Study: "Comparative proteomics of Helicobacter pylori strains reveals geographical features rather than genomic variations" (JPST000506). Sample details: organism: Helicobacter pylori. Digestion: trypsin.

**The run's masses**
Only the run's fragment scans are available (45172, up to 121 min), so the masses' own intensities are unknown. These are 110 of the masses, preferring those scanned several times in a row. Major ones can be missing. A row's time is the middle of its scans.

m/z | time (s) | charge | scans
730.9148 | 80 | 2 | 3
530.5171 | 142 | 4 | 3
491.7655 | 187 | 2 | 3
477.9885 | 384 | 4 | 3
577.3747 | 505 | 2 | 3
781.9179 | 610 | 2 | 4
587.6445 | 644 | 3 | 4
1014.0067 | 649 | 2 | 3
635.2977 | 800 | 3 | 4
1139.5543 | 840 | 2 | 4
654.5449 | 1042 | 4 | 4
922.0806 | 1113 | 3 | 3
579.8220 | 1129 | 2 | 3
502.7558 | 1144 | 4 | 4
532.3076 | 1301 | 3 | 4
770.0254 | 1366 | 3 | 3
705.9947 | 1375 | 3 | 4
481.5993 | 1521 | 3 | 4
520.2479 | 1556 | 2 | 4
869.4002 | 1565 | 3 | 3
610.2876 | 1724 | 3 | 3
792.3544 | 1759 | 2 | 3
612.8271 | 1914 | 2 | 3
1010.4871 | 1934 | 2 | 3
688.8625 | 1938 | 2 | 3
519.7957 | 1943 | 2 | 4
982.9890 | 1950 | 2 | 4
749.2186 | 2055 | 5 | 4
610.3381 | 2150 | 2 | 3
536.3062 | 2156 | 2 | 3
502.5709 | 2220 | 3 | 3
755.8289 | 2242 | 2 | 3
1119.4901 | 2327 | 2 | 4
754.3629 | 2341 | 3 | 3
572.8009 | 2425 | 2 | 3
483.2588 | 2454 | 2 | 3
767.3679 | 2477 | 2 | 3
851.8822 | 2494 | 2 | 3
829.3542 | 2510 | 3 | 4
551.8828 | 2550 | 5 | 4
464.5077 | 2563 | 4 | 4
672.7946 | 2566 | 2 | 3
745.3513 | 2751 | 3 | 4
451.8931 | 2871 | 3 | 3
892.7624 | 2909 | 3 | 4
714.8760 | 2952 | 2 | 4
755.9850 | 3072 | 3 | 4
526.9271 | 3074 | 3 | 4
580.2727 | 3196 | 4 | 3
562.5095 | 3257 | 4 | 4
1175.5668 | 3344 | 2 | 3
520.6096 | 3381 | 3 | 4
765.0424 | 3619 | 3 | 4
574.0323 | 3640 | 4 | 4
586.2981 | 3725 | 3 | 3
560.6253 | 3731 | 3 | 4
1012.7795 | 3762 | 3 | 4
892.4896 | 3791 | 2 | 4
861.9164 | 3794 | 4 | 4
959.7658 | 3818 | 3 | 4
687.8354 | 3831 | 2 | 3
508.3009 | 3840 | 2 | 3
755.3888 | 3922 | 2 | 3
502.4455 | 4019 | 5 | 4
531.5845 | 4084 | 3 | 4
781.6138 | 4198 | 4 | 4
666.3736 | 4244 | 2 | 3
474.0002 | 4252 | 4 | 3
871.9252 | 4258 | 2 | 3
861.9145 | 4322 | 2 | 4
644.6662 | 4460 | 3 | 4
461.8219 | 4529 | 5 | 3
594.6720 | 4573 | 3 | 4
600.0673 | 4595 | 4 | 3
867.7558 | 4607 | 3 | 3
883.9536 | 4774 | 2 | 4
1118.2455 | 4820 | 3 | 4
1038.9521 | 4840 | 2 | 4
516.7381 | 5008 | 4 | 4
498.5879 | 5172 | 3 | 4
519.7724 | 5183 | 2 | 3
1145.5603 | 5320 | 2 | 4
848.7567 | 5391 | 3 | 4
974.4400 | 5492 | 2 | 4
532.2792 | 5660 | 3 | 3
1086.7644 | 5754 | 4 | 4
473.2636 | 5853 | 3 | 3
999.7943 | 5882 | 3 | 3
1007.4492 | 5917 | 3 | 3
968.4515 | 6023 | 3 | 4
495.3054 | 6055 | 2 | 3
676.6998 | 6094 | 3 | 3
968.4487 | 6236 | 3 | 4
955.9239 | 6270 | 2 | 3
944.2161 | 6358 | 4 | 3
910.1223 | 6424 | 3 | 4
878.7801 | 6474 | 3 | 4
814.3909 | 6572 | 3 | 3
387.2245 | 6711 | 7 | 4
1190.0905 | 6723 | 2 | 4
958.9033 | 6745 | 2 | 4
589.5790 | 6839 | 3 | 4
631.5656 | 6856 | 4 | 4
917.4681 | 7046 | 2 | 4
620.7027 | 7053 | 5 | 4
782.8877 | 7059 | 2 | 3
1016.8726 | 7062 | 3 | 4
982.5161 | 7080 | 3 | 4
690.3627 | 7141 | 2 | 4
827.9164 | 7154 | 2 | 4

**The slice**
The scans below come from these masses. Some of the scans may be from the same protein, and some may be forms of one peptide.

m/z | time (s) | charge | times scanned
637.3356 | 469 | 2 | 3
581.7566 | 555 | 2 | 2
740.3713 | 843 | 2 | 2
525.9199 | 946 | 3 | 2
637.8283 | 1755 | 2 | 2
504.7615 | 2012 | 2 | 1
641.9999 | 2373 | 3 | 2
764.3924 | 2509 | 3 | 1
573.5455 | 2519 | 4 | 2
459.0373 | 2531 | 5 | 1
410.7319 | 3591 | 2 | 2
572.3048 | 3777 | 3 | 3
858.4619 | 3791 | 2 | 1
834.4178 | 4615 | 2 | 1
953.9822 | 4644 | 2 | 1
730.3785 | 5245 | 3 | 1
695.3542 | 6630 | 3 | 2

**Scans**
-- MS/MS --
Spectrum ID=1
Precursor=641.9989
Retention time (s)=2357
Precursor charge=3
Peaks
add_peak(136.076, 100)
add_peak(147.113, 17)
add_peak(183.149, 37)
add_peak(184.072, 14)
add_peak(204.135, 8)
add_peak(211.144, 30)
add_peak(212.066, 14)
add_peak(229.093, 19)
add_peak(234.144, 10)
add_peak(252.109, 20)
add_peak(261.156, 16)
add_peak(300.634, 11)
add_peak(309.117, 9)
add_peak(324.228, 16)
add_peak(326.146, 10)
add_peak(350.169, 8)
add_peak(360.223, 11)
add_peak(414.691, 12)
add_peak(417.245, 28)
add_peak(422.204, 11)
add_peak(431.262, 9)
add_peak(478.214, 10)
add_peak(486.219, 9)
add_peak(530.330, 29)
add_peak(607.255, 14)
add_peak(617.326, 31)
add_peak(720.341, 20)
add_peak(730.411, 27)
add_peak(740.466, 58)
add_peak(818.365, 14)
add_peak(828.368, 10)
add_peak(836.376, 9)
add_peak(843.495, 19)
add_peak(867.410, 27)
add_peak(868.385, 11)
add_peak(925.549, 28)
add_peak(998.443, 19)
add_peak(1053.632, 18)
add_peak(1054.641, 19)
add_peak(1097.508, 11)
Top hit: QKTDYAEYGGAPLLGVNK
Match confidence: probable
Next best: -
From: Phosphate acyltransferase (plsX, O24993)
Matched peaks: 147.113 y1, 261.156 y2, 360.223 y3, 417.245 y4, 530.330 y5, 740.466 y7, 925.549 y10, 836.376 b7, 818.365 b7-H2O, 324.228 PLL internal, 136.076 imm(Y)
Another precursor seems to contribute: HNPHNVEVMFLEDESK (3+), giving 234.144 y2, 252.109 b2, 478.214 y4, 486.219 b4, 607.255 y5, 720.341 y6, 867.410 y7, 998.443 y8

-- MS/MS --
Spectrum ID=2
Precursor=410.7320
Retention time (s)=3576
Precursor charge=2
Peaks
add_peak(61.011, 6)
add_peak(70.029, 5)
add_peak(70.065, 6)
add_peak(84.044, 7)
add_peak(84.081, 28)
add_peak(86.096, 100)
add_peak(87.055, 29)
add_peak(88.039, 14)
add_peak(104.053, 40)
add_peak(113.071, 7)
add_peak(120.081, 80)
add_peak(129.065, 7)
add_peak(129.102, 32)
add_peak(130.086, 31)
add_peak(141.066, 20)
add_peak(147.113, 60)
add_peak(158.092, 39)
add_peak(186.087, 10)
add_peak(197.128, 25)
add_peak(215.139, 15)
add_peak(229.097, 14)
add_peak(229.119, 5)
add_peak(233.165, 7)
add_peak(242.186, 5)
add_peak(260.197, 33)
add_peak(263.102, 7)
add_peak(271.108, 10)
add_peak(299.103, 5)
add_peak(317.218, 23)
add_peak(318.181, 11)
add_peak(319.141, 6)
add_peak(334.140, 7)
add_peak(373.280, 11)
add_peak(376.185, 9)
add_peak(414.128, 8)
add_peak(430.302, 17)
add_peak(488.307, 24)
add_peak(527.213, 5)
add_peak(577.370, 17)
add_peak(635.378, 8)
Top hit: NAFDILK
Match confidence: confident
Next best: -
From: Phosphate acyltransferase (plsX, O24993)
Matched peaks: 147.113 y1, 260.197 y2, 373.280 y3, 488.307 y4, 635.378 y5, 186.087 b2, 129.102 y1-H2O, 130.086 y1-NH3, 242.186 y2-H2O, 87.055 a1, 158.092 a2, 229.119 DI internal, 263.102 FD internal, 334.140 AFD internal, 376.185 FDI internal, 84.081 imm(K-NH3), 86.096 imm(L/I), 88.039 imm(D), 120.081 imm(F)

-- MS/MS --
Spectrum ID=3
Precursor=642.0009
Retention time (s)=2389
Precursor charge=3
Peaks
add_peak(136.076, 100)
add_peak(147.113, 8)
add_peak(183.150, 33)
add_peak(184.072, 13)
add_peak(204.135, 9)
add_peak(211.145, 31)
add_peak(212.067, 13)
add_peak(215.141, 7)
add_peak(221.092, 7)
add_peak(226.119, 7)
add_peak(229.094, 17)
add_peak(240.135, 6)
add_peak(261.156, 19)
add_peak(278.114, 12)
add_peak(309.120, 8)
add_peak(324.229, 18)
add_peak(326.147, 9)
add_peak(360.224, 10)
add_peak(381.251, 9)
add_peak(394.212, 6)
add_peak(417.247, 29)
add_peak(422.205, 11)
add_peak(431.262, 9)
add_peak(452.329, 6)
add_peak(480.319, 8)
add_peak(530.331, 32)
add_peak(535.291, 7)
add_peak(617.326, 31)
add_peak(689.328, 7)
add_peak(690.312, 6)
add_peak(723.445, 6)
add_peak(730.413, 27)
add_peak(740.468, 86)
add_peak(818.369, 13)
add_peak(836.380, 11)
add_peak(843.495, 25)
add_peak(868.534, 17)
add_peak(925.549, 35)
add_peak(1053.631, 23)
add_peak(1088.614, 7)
The same precursor as scan 1. Shared peaks include scan 1's b7, y1, y2, y3, y4, y5, y7 and y10.
Top hit: QKTDYAEYGGAPLLGVNK
Match confidence: confident
Next best: -
From: Phosphate acyltransferase (plsX, O24993)
Matched peaks: 147.113 y1, 261.156 y2, 360.224 y3, 417.247 y4, 530.331 y5, 740.468 y7, 868.534 y9, 925.549 y10, 1088.614 y11, 836.380 b7, 723.445 y7-NH3, 240.135 b2-NH3, 689.328 b6-H2O, 690.312 b6-NH3, 818.369 b7-H2O, 183.150 PL-CO internal, 211.145 PL internal, 221.092 YG internal, 226.119 GAP internal, 278.114 YGG internal, 324.229 PLL internal, 381.251 PLLG internal, 480.319 PLLGV internal, 136.076 imm(Y)

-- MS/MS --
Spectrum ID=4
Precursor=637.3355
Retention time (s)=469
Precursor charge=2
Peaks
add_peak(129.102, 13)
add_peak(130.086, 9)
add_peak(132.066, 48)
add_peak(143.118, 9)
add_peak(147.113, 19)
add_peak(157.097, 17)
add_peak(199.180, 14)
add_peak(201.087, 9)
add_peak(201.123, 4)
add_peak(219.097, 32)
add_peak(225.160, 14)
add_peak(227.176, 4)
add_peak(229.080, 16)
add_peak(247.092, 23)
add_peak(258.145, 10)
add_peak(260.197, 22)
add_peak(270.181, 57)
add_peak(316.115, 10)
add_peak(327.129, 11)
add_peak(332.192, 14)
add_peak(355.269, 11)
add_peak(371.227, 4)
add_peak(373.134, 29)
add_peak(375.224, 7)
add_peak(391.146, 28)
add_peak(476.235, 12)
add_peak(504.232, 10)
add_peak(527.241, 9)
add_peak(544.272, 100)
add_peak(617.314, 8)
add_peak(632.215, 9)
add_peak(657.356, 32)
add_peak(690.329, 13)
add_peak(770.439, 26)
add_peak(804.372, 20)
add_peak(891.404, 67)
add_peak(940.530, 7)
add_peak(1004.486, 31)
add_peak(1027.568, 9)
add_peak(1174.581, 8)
Top hit: VGLLSNGEEDIK
Match confidence: confident
Next best: -
From: Phosphate acyltransferase (plsX, O24993)
Matched peaks: 147.113 y1, 260.197 y2, 375.224 y3, 690.329 y6, 804.372 y7, 891.404 y8, 1004.486 y9, 157.097 b2, 270.181 b3, 130.086 y1-NH3, 129.102 a2, 316.115 GEE internal, 371.227 GLLS internal

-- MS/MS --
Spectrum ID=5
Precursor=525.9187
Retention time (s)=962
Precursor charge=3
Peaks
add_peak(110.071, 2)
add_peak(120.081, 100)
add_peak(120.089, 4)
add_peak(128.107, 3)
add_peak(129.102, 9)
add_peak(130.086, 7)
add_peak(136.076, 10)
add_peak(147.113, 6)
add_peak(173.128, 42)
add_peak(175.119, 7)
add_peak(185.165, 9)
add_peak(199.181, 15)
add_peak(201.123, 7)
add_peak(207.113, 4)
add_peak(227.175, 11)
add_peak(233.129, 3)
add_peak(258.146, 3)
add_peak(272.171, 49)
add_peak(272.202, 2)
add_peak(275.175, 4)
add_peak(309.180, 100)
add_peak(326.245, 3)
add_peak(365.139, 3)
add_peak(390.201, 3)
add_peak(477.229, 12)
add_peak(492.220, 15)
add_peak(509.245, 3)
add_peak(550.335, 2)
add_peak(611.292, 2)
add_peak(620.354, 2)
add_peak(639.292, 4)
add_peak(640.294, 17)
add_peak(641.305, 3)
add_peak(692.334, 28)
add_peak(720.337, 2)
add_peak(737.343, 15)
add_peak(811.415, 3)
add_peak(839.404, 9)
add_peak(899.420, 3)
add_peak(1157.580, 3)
Top hit: SIGRYDFPYSNEK
Match confidence: confident
Next best: -
From: MBL fold metallo-hydrolase (HG562_02875, A0A086RTG6)
Matched peaks: 147.113 y1, 390.201 y3, 477.229 y4, 640.294 y5, 737.343 y6, 201.123 b2, 258.146 b3, 692.334 b6, 839.404 b7, 129.102 y1-H2O, 130.086 y1-NH3, 173.128 a2, 492.220 GRYD internal, 120.081 imm(F), 136.076 imm(Y)

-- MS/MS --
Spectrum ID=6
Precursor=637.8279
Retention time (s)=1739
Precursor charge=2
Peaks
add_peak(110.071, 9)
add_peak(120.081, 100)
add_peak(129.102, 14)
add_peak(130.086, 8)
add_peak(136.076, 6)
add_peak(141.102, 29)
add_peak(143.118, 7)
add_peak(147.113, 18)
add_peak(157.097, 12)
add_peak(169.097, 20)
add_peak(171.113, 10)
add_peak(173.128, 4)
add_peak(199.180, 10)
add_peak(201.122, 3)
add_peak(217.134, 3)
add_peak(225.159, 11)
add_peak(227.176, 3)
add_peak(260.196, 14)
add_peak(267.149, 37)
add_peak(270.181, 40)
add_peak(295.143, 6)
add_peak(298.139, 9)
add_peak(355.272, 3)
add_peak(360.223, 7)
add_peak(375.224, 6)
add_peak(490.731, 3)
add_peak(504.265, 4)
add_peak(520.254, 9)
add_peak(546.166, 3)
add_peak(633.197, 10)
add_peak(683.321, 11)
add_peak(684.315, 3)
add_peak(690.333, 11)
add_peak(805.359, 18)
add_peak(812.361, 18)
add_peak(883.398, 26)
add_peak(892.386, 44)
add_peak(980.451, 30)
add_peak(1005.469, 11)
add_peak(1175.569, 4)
Against scan 4, this peptide measures about 0.98 Da heavier. Recurring here: that scan's b2, b3, y1, y2, y3 and y6. Moved by the same mass: that scan's y7 to 805.359, y8 to 892.386, y9 to 1005.469.
Top hit: VGLLSN[Deamidated]GEEDIK
Match confidence: confident
Next best: -
From: Phosphate acyltransferase (plsX, O24993)
Matched peaks: 147.113 y1, 260.196 y2, 375.224 y3, 504.265 y4, 690.333 y6, 805.359 y7, 892.386 y8, 1005.469 y9, 1175.569 y11, 157.097 b2, 270.181 b3, 130.086 y1-NH3, 883.398 b9-NH3, 129.102 a2

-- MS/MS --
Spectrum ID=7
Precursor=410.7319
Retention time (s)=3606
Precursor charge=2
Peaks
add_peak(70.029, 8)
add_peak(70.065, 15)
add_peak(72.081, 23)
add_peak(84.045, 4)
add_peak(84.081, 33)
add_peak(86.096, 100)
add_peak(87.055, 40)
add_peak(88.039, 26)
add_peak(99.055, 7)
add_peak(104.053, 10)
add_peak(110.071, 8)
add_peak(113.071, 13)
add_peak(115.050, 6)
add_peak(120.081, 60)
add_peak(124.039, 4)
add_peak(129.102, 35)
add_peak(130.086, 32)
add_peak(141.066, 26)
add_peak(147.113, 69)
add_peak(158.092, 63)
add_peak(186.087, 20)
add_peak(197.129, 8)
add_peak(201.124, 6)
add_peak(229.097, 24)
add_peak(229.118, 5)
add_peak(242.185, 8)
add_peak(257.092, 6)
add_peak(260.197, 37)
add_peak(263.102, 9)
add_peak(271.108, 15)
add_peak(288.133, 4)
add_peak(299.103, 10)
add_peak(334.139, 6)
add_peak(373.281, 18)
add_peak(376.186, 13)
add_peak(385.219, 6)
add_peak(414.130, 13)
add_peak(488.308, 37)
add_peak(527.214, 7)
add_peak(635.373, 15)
Same precursor as scan 2. Shared peaks include that scan's b2, y1, y2, y3, y4 and y5.
Top hit: NAFDILK
Match confidence: confident
Next best: -
From: Phosphate acyltransferase (plsX, O24993)
Matched peaks: 147.113 y1, 260.197 y2, 373.281 y3, 488.308 y4, 635.373 y5, 186.087 b2, 129.102 y1-H2O, 130.086 y1-NH3, 242.185 y2-H2O, 87.055 a1, 158.092 a2, 201.124 DI-CO internal, 229.118 DI internal, 263.102 FD internal, 334.139 AFD internal, 376.186 FDI internal, 84.081 imm(K-NH3), 86.096 imm(L/I), 88.039 imm(D), 120.081 imm(F)

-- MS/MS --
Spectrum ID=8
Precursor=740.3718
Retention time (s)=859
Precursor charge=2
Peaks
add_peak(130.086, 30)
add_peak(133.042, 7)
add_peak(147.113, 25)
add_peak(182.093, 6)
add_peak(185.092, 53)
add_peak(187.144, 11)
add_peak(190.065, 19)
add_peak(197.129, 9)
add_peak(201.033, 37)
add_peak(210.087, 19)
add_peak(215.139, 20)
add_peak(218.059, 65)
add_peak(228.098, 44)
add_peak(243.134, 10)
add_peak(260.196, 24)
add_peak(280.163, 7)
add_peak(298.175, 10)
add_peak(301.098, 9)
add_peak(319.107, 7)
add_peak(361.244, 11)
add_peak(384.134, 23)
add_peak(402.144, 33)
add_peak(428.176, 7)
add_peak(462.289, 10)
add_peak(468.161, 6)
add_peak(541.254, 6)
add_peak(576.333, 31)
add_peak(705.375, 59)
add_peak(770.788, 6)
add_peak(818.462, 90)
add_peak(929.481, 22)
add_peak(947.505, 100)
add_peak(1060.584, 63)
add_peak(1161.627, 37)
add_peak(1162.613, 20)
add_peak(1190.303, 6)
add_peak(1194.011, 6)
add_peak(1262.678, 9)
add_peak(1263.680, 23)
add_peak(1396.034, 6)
Top hit: GC[Carbamidomethyl]TTLEIENTTIK
Match confidence: confident
Next best: -
From: MBL fold metallo-hydrolase (HG562_02875, A0A086RTG6)
Matched peaks: 147.113 y1, 260.196 y2, 361.244 y3, 462.289 y4, 576.333 y5, 705.375 y6, 818.462 y7, 947.505 y8, 1060.584 y9, 1161.627 y10, 1262.678 y11, 218.059 b2, 319.107 b3, 130.086 y1-NH3, 301.098 b3-H2O, 402.144 b4-H2O, 190.065 a2, 187.144 TL-CO internal, 197.129 TL-H2O internal, 215.139 TL internal, 243.134 LE internal, 133.042 imm(C(cam))

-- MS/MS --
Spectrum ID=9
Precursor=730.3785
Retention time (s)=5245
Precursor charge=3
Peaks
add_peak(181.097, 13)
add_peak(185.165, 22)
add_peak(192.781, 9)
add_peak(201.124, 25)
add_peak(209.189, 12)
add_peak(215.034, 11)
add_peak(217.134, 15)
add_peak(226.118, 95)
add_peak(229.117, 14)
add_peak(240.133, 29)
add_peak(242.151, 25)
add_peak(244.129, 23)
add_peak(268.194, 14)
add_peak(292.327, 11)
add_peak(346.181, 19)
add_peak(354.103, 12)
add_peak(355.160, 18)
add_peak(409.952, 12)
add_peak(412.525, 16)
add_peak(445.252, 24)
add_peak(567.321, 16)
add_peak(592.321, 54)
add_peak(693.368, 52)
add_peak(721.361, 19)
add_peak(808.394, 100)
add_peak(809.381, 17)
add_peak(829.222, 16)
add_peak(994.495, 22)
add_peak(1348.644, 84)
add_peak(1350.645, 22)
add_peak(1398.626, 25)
Top hit: GSVIDLQKPAGESVDTFVNGR
Match confidence: probable
Next best: -
From: Flagellar motor switch protein FliN (B0X64_01125, A0A083YFY6)
Matched peaks: 346.181 y3, 445.252 y4, 592.321 y5, 693.368 y6, 808.394 y7, 994.495 y9, 1348.644 y13, 244.129 b3, 226.118 b3-H2O, 201.124 ID-CO internal, 229.117 ID internal, 242.151 LQ internal, 355.160 PAGE internal

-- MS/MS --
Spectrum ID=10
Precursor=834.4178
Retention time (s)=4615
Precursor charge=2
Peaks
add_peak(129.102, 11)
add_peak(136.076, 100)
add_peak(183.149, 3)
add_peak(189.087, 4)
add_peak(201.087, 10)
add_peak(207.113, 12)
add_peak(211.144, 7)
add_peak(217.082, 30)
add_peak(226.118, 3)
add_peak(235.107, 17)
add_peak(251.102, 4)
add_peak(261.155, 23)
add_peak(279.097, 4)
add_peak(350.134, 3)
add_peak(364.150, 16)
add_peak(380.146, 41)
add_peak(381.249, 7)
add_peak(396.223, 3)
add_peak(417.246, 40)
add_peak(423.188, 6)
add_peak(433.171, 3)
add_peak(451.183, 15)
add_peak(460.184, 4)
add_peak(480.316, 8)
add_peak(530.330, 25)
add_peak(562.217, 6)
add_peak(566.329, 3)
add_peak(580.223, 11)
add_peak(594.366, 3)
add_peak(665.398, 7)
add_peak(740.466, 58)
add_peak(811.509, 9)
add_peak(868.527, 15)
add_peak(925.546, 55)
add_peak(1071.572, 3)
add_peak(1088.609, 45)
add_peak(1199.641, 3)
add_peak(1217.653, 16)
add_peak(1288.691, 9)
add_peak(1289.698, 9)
Relative to scan 1, this peptide measures about 256.15 Da lighter. The peaks in common include that scan's y2, y4, y5, y7 and y10. Moved by the same mass: scan 1's b7 to 580.223 (b5 here).
Top hit: TDYAEYGGAPLLGVNK
Match confidence: confident
Next best: -
From: Phosphate acyltransferase (plsX, O24993)
Matched peaks: 261.155 y2, 417.246 y4, 530.330 y5, 740.466 y7, 811.509 y8, 868.527 y9, 925.546 y10, 1088.609 y11, 1217.653 y12, 1288.691 y13, 217.082 b2, 380.146 b3, 451.183 b4, 580.223 b5, 129.102 y1-H2O, 1199.641 y12-H2O, 433.171 b4-H2O, 562.217 b5-H2O, 189.087 a2, 423.188 a4, 183.149 PL-CO internal, 201.087 AE internal, 207.113 YA-CO internal, 211.144 PL internal, 226.118 GAP internal, 235.107 YA internal, 251.102 DY-CO internal, 279.097 DY internal, 350.134 DYA internal, 364.150 YAE internal, 381.249 PLLG internal, 480.316 PLLGV internal, 594.366 PLLGVN internal, 136.076 imm(Y), 1289.698 y13 13C

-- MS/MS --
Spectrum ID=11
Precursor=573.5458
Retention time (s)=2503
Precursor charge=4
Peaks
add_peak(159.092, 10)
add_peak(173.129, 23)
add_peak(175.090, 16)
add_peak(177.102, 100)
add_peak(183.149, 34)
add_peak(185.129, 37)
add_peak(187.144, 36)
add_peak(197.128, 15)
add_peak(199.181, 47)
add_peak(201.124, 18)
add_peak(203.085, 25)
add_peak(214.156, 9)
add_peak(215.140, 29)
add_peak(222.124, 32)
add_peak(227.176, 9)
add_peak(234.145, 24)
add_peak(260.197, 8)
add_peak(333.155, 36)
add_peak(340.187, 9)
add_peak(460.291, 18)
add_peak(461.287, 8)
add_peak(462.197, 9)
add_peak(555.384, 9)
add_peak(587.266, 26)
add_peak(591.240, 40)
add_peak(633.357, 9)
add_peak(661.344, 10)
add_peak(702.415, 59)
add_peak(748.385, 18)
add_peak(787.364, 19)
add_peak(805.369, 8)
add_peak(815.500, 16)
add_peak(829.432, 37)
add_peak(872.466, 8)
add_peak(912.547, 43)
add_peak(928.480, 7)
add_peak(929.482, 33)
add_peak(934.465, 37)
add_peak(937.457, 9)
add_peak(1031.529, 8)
Top hit: AILITHGHYDHVWDSAQLSK
Match confidence: probable
Next best: -
From: MBL fold metallo-hydrolase (HG562_02875, A0A086RTG6)
Matched peaks: 234.145 y2, 633.357 y6, 748.385 y7, 934.465 y8, 185.129 b2, 159.092 imm(W)

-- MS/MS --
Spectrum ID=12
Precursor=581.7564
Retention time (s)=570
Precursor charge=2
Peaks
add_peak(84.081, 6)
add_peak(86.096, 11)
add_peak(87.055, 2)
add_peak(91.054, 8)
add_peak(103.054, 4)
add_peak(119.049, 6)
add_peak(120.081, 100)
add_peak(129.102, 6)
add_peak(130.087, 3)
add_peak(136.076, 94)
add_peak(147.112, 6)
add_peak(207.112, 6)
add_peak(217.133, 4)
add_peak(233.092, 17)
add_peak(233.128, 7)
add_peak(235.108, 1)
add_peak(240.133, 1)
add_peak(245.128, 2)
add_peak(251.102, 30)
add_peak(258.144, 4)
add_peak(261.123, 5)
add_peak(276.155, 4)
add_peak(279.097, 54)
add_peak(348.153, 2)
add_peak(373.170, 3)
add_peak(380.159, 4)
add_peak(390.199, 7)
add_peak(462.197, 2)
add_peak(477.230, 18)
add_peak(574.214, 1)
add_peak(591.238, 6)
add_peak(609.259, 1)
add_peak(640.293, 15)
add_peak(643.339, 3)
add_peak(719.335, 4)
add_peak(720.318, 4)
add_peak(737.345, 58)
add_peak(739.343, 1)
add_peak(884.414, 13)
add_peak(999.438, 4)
Relative to scan 5, this peptide measures about 413.24 Da lighter. Shared peaks include scan 5's y1, y3, y4, y5 and y6. Moved by the same mass: scan 5's b6 to 279.097 (b2 here).
Top hit: YDFPYSNEK
Match confidence: confident
Next best: -
From: MBL fold metallo-hydrolase (HG562_02875, A0A086RTG6)
Matched peaks: 147.112 y1, 276.155 y2, 390.199 y3, 477.230 y4, 640.293 y5, 737.345 y6, 884.414 y7, 999.438 y8, 279.097 b2, 129.102 y1-H2O, 130.087 y1-NH3, 258.144 y2-H2O, 373.170 y3-NH3, 719.335 y6-H2O, 720.318 y6-NH3, 251.102 a2, 217.133 FP-CO internal, 233.128 PY-CO internal, 245.128 FP internal, 261.123 PY internal, 348.153 PYS internal, 462.197 PYSN internal, 591.238 PYSNE internal, 84.081 imm(K-NH3), 87.055 imm(N), 120.081 imm(F), 136.076 imm(Y)

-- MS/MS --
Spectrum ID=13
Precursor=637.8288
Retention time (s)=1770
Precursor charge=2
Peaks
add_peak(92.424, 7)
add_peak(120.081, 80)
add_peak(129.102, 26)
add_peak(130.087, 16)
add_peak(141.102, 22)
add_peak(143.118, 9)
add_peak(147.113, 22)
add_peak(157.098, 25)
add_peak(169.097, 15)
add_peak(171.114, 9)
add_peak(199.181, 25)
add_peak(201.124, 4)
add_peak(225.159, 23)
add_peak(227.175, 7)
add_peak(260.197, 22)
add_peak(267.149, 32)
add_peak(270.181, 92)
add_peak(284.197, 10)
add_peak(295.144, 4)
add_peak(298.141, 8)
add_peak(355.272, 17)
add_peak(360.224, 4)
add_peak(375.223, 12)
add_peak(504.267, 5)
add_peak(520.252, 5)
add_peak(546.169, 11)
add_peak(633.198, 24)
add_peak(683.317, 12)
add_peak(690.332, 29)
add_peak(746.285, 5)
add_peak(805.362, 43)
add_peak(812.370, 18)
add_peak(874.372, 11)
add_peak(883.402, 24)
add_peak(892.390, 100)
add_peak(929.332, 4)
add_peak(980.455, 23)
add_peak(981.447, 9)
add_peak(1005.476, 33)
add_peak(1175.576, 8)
Same precursor as scan 6. Shared peaks include scan 6's y2, y3, y4, y6, y7, y8, y9 and y11.
Top hit: VGLLSN[Deamidated]GEEDIK
Match confidence: confident
Next best: -
From: Phosphate acyltransferase (plsX, O24993)
Matched peaks: 147.113 y1, 260.197 y2, 375.223 y3, 504.267 y4, 690.332 y6, 805.362 y7, 892.390 y8, 1005.476 y9, 1175.576 y11, 157.098 b2, 270.181 b3, 130.087 y1-NH3, 874.372 y8-H2O, 883.402 b9-NH3, 129.102 a2, 143.118 GL-CO internal, 171.114 GL internal, 199.181 LL-CO internal, 201.124 LS internal, 227.175 LL internal, 284.197 GLL internal

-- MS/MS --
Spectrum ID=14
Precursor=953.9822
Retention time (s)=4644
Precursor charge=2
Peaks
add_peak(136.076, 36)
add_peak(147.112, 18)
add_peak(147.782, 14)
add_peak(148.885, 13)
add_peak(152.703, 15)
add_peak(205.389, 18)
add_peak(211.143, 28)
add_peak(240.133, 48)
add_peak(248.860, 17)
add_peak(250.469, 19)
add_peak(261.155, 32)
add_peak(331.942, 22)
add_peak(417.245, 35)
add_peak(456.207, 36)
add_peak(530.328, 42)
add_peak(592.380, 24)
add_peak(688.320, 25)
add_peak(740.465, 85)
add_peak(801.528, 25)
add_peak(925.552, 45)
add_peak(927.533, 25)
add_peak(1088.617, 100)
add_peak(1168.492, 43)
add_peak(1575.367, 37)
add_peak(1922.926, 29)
Relative to scan 1, this peptide measures about 17.03 Da lighter. Recurring here: that scan's y1, y2, y4, y5, y7 and y10.
Top hit: [Gln->pyro-Glu]-QKTDYAEYGGAPLLGVNK
Match confidence: confident
Next best: -
From: Phosphate acyltransferase (plsX, O24993)
Matched peaks: 147.112 y1, 261.155 y2, 417.245 y4, 530.328 y5, 740.465 y7, 925.552 y10, 1088.617 y11, 240.133 b2, 456.207 b4, 211.143 PL internal, 136.076 imm(Y)

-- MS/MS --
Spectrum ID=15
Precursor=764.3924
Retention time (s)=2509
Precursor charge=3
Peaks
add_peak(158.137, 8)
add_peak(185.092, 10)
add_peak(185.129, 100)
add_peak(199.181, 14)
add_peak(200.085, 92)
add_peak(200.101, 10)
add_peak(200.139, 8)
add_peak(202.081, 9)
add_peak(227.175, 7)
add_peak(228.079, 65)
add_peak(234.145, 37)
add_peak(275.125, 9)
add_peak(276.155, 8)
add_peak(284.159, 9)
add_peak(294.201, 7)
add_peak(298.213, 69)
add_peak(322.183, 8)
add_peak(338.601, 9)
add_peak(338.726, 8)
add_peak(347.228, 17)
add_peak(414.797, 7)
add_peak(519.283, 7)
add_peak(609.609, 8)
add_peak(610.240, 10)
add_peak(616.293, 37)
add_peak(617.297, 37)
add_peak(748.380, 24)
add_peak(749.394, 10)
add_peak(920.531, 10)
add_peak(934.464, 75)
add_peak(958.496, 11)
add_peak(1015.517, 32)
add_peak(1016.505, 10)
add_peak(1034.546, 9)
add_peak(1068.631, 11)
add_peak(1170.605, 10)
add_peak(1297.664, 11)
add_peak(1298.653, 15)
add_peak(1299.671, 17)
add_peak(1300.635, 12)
Same neutral mass as scan 11, at another charge and at about the same time. Shared peaks include that scan's b2, y2, y7 and y8.
Top hit: AILITHGHYDHVWDSAQLSK
Match confidence: probable
Next best: -
From: MBL fold metallo-hydrolase (HG562_02875, A0A086RTG6)
Matched peaks: 234.145 y2, 347.228 y3, 748.380 y7, 934.464 y8, 185.129 b2, 298.213 b3, 1015.517 y9-H2O, 1016.505 y9-NH3, 199.181 IL-CO internal, 200.101 AQ internal, 227.175 IL internal

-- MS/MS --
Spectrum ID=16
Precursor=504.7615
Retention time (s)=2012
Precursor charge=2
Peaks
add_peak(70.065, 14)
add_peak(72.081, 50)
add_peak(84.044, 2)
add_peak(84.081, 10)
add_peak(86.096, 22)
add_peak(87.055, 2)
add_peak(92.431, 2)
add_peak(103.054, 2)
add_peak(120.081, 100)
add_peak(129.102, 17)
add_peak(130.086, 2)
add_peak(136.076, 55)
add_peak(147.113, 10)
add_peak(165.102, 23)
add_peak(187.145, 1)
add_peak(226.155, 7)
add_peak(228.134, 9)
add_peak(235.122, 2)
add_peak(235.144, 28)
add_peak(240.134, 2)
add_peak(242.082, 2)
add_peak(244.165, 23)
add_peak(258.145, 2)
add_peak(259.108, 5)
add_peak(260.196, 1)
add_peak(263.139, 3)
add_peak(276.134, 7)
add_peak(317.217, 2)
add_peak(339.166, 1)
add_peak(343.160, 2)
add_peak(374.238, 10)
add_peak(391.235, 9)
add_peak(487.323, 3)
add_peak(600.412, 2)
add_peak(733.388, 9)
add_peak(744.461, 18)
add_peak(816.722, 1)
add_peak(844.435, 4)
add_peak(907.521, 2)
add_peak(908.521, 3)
Top hit: FQNLDFPK
Match confidence: probable
Next best: -
From: MBL fold metallo-hydrolase (HG562_02875, A0A086RTG6)
Matched peaks: 147.113 y1, 244.165 y2, 391.235 y3, 733.388 y6, 276.134 b2, 129.102 y1-H2O, 130.086 y1-NH3, 226.155 y2-H2O, 259.108 b2-NH3, 228.134 NL internal, 343.160 NLD internal, 70.065 imm(P), 84.044 imm(Q-NH3), 84.081 imm(K-NH3), 86.096 imm(L/I), 87.055 imm(N), 120.081 imm(F)
Another precursor seems to contribute: VYGSLIGGIK (2+), giving 260.196 y2, 263.139 b2, 317.217 y3, 374.238 y4, 487.323 y5, 600.412 y6, 744.461 y8, 907.521 y9

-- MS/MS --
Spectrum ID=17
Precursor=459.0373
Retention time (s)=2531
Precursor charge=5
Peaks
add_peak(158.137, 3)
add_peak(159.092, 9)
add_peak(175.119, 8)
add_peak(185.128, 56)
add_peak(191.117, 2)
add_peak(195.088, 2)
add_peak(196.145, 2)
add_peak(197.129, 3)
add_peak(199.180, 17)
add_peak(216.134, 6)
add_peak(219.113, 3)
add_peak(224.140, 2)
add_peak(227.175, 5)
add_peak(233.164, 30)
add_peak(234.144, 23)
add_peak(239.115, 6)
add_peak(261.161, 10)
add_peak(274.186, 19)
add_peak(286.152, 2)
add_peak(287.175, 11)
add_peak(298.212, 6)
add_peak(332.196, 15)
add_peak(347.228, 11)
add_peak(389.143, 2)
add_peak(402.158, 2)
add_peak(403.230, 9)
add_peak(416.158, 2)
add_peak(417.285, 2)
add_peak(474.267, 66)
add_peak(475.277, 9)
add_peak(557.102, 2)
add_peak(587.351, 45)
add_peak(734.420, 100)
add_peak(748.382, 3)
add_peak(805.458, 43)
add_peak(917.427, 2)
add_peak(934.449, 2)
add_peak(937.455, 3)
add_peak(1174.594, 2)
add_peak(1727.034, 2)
The same neutral mass as scan 11, in a different charge state and at about the same time. The peaks in common include that scan's b2, y2 and y7.
Top hit: AILITHGHYDHVWDSAQLSK
Match confidence: probable
Next best: -
From: MBL fold metallo-hydrolase (HG562_02875, A0A086RTG6)
Matched peaks: 234.144 y2, 347.228 y3, 748.382 y7, 185.128 b2, 298.212 b3, 216.134 y2-H2O, 917.427 y8-NH3, 389.143 WDS internal, 402.158 DSAQ internal, 416.158 HYD internal, 159.092 imm(W)
Another precursor seems to contribute: IAFIAEVR (2+), giving 175.119 y1, 274.186 y2, 332.196 b3, 403.230 y3, 474.267 y4, 587.351 y5, 734.420 y6, 805.458 y7

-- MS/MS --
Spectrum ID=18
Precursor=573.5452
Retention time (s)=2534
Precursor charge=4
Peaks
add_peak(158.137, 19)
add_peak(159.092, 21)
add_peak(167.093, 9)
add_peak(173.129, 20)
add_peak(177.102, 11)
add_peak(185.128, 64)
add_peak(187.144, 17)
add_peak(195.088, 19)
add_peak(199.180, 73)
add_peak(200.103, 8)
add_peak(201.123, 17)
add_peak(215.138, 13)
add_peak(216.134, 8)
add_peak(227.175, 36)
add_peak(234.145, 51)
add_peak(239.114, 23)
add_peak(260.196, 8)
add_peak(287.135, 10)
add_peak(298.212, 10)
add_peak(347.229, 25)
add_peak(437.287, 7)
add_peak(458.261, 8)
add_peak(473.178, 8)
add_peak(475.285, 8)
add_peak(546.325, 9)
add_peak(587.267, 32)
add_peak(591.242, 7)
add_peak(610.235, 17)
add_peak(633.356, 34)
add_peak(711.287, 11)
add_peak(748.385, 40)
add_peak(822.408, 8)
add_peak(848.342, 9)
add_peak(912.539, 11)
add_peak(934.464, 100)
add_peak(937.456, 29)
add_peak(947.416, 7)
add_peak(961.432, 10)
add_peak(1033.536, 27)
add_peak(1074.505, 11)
Same neutral mass as scan 17, at another charge and at about the same time. Shared peaks include scan 17's b2, b3, y2, y3 and y7.
Top hit: AILITHGHYDHVWDSAQLSK
Match confidence: confident
Next best: -
From: MBL fold metallo-hydrolase (HG562_02875, A0A086RTG6)
Matched peaks: 234.145 y2, 347.229 y3, 475.285 y4, 546.325 y5, 633.356 y6, 748.385 y7, 934.464 y8, 1033.536 y9, 185.128 b2, 298.212 b3, 216.134 y2-H2O, 458.261 y4-NH3, 167.093 HG-CO internal, 173.129 LS-CO internal, 187.144 IT-CO internal, 195.088 HG internal, 199.180 IL-CO internal, 200.103 AQ internal, 201.123 LS internal, 215.138 IT internal, 227.175 IL internal, 239.114 TH internal, 287.135 SAQ internal, 473.178 GHYD internal, 159.092 imm(W)

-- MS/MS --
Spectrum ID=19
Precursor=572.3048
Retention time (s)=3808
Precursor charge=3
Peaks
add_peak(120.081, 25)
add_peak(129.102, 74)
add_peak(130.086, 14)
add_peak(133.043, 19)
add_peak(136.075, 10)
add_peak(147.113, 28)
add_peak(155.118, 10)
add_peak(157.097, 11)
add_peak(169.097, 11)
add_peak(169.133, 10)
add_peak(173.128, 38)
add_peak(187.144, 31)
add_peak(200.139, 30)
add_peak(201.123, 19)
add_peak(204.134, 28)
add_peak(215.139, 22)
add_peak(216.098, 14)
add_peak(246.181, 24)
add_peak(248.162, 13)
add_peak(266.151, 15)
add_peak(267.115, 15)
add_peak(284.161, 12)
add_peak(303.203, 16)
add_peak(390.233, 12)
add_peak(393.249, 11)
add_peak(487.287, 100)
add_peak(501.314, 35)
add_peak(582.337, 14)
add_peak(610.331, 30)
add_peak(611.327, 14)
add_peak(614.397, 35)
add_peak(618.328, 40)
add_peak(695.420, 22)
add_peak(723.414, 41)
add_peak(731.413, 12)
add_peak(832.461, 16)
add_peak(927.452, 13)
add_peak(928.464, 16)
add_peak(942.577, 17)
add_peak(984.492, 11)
Top hit: GVERPAIC[Carbamidomethyl]TLMPSVGK
Match confidence: confident
Next best: -
From: Phosphate acyltransferase (plsX, O24993)
Matched peaks: 147.113 y1, 204.134 y2, 303.203 y3, 390.233 y4, 487.287 y5, 618.328 y6, 731.413 y7, 832.461 y8, 157.097 b2, 610.331 b6, 723.414 b7, 984.492 b9, 130.086 y1-NH3, 129.102 a2, 582.337 a6, 695.420 a7, 169.097 PA internal, 187.144 TL-CO internal, 215.139 TL internal, 266.151 PSV-H2O internal, 284.161 PSV internal, 133.043 imm(C(cam))

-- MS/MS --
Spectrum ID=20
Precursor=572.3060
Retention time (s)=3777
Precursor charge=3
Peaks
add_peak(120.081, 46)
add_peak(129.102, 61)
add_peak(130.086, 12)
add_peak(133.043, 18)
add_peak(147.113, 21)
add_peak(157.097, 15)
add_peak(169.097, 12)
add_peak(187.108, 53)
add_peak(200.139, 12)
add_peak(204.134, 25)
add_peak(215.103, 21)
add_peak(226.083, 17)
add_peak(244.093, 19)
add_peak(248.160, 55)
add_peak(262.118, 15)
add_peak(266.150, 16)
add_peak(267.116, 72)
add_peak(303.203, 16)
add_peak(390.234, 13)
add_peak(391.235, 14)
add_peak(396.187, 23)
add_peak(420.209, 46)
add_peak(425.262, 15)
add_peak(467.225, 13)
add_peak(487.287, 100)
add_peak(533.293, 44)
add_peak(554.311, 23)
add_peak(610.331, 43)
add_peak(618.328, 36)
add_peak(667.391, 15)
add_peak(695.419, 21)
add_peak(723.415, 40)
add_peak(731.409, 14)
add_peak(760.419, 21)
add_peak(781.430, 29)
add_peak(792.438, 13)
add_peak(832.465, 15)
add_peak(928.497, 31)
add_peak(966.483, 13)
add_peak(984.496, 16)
The same precursor as scan 19. Shared peaks include scan 19's y1, y2, y3, y4, y5, y6, y7 and y8.
Top hit: GVERPAIC[Carbamidomethyl]TLMPSVGK
Match confidence: confident
Next best: -
From: Phosphate acyltransferase (plsX, O24993)
Matched peaks: 147.113 y1, 204.134 y2, 303.203 y3, 390.234 y4, 487.287 y5, 618.328 y6, 731.409 y7, 832.465 y8, 157.097 b2, 610.331 b6, 723.415 b7, 984.496 b9, 130.086 y1-NH3, 187.108 y2-NH3, 966.483 b9-H2O, 129.102 a2, 695.419 a7, 169.097 PA internal, 133.043 imm(C(cam))

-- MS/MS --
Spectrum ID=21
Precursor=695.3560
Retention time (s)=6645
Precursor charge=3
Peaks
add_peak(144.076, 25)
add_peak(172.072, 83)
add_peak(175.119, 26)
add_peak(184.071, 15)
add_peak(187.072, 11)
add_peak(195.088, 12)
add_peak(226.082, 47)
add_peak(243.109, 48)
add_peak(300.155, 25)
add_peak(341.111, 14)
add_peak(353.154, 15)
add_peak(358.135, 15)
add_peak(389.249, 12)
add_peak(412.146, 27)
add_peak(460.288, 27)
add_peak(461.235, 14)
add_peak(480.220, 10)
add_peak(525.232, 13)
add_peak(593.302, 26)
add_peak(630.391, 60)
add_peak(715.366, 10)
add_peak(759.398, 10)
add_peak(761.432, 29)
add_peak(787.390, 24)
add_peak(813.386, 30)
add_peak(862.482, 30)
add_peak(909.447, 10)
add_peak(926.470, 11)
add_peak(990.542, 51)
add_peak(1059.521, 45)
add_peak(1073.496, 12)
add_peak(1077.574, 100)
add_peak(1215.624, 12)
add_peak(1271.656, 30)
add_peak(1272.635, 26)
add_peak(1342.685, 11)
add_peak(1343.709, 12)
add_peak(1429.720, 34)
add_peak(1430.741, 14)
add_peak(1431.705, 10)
Top hit: NGADALISAGHSGATMGLATLR
Match confidence: confident
Next best: -
From: Phosphate acyltransferase (plsX, O24993)
Matched peaks: 175.119 y1, 389.249 y3, 460.288 y4, 630.391 y6, 761.432 y7, 862.482 y8, 990.542 y10, 1077.574 y11, 1271.656 y13, 1342.685 y14, 1429.720 y15, 715.366 y15²⁺, 172.072 b2, 243.109 b3, 358.135 b4, 226.082 b3-NH3, 341.111 b4-NH3, 412.146 b5-NH3, 525.232 b6-NH3, 144.076 a2, 187.072 AD internal, 195.088 GH internal, 300.155 DAL internal, 353.154 SAGH internal

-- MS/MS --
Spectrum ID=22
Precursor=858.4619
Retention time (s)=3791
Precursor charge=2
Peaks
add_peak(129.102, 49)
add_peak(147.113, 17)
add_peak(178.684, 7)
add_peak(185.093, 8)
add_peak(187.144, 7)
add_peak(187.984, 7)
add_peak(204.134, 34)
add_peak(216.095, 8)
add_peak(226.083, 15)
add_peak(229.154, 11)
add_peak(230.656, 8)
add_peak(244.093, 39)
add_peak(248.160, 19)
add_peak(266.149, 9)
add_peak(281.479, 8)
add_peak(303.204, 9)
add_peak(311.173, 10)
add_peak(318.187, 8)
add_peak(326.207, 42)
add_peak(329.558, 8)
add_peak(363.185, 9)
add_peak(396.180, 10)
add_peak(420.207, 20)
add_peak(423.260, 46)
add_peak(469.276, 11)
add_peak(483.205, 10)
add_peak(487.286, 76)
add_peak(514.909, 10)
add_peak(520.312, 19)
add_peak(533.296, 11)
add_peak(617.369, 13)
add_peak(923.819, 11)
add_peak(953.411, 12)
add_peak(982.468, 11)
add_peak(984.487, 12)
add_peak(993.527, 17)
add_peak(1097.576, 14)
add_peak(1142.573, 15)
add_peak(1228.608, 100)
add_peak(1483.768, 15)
Top hit: GVERPAIC[Carbamidomethyl]TLMPSVGK as its M+1 isotope
Match confidence: probable
Next best: -
From: Phosphate acyltransferase (plsX, O24993)
Matched peaks: 147.113 y1, 204.134 y2, 303.204 y3, 487.286 y5, 984.487 b9, 1097.576 b10, 1228.608 b11, 469.276 y5-H2O, 129.102 a2, 185.093 PS internal

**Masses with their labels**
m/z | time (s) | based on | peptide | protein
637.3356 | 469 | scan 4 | VGLLSNGEEDIK | plsX
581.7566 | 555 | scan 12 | YDFPYSNEK | MBL fold metallo-hydrolase (A0A086RTG6)
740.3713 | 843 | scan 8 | GC[Carbamidomethyl]TTLEIENTTIK | MBL fold metallo-hydrolase (A0A086RTG6)
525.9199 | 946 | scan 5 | SIGRYDFPYSNEK | MBL fold metallo-hydrolase (A0A086RTG6)
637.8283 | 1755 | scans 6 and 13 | VGLLSN[Deamidated]GEEDIK | plsX
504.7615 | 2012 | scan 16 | FQNLDFPK | MBL fold metallo-hydrolase (A0A086RTG6)
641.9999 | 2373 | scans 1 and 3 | QKTDYAEYGGAPLLGVNK | plsX
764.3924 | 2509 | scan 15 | AILITHGHYDHVWDSAQLSK | MBL fold metallo-hydrolase (A0A086RTG6)
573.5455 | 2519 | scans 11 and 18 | AILITHGHYDHVWDSAQLSK | MBL fold metallo-hydrolase (A0A086RTG6)
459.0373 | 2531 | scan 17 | AILITHGHYDHVWDSAQLSK | MBL fold metallo-hydrolase (A0A086RTG6)
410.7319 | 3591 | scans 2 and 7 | NAFDILK | plsX
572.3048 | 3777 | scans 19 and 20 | GVERPAIC[Carbamidomethyl]TLMPSVGK | plsX
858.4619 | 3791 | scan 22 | GVERPAIC[Carbamidomethyl]TLMPSVGK as its M+1 isotope | plsX
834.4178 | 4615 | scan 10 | TDYAEYGGAPLLGVNK | plsX
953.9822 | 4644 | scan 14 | [Gln->pyro-Glu]-QKTDYAEYGGAPLLGVNK | plsX
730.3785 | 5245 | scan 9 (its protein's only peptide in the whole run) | GSVIDLQKPAGESVDTFVNGR | Flagellar motor switch protein FliN (A0A083YFY6) (rests on one peptide)
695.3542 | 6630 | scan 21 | NGADALISAGHSGATMGLATLR | plsX

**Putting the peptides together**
- Scans 1, 2, 3, 4, 6, 7, 10, 13, 14, 19, 20, 21 and 22: 6 peptides of Phosphate acyltransferase (plsX, O24993). These scans cover residues 88-109, 115-130, 171-182 and 261-285 of its 337 residues.
- Scans 5, 8, 11, 12, 15, 16, 17 and 18: 5 peptides of MBL fold metallo-hydrolase (HG562_02875, A0A086RTG6). These scans cover residues 47-66, 106-118, 148-160 and 169-176 of its 205 residues.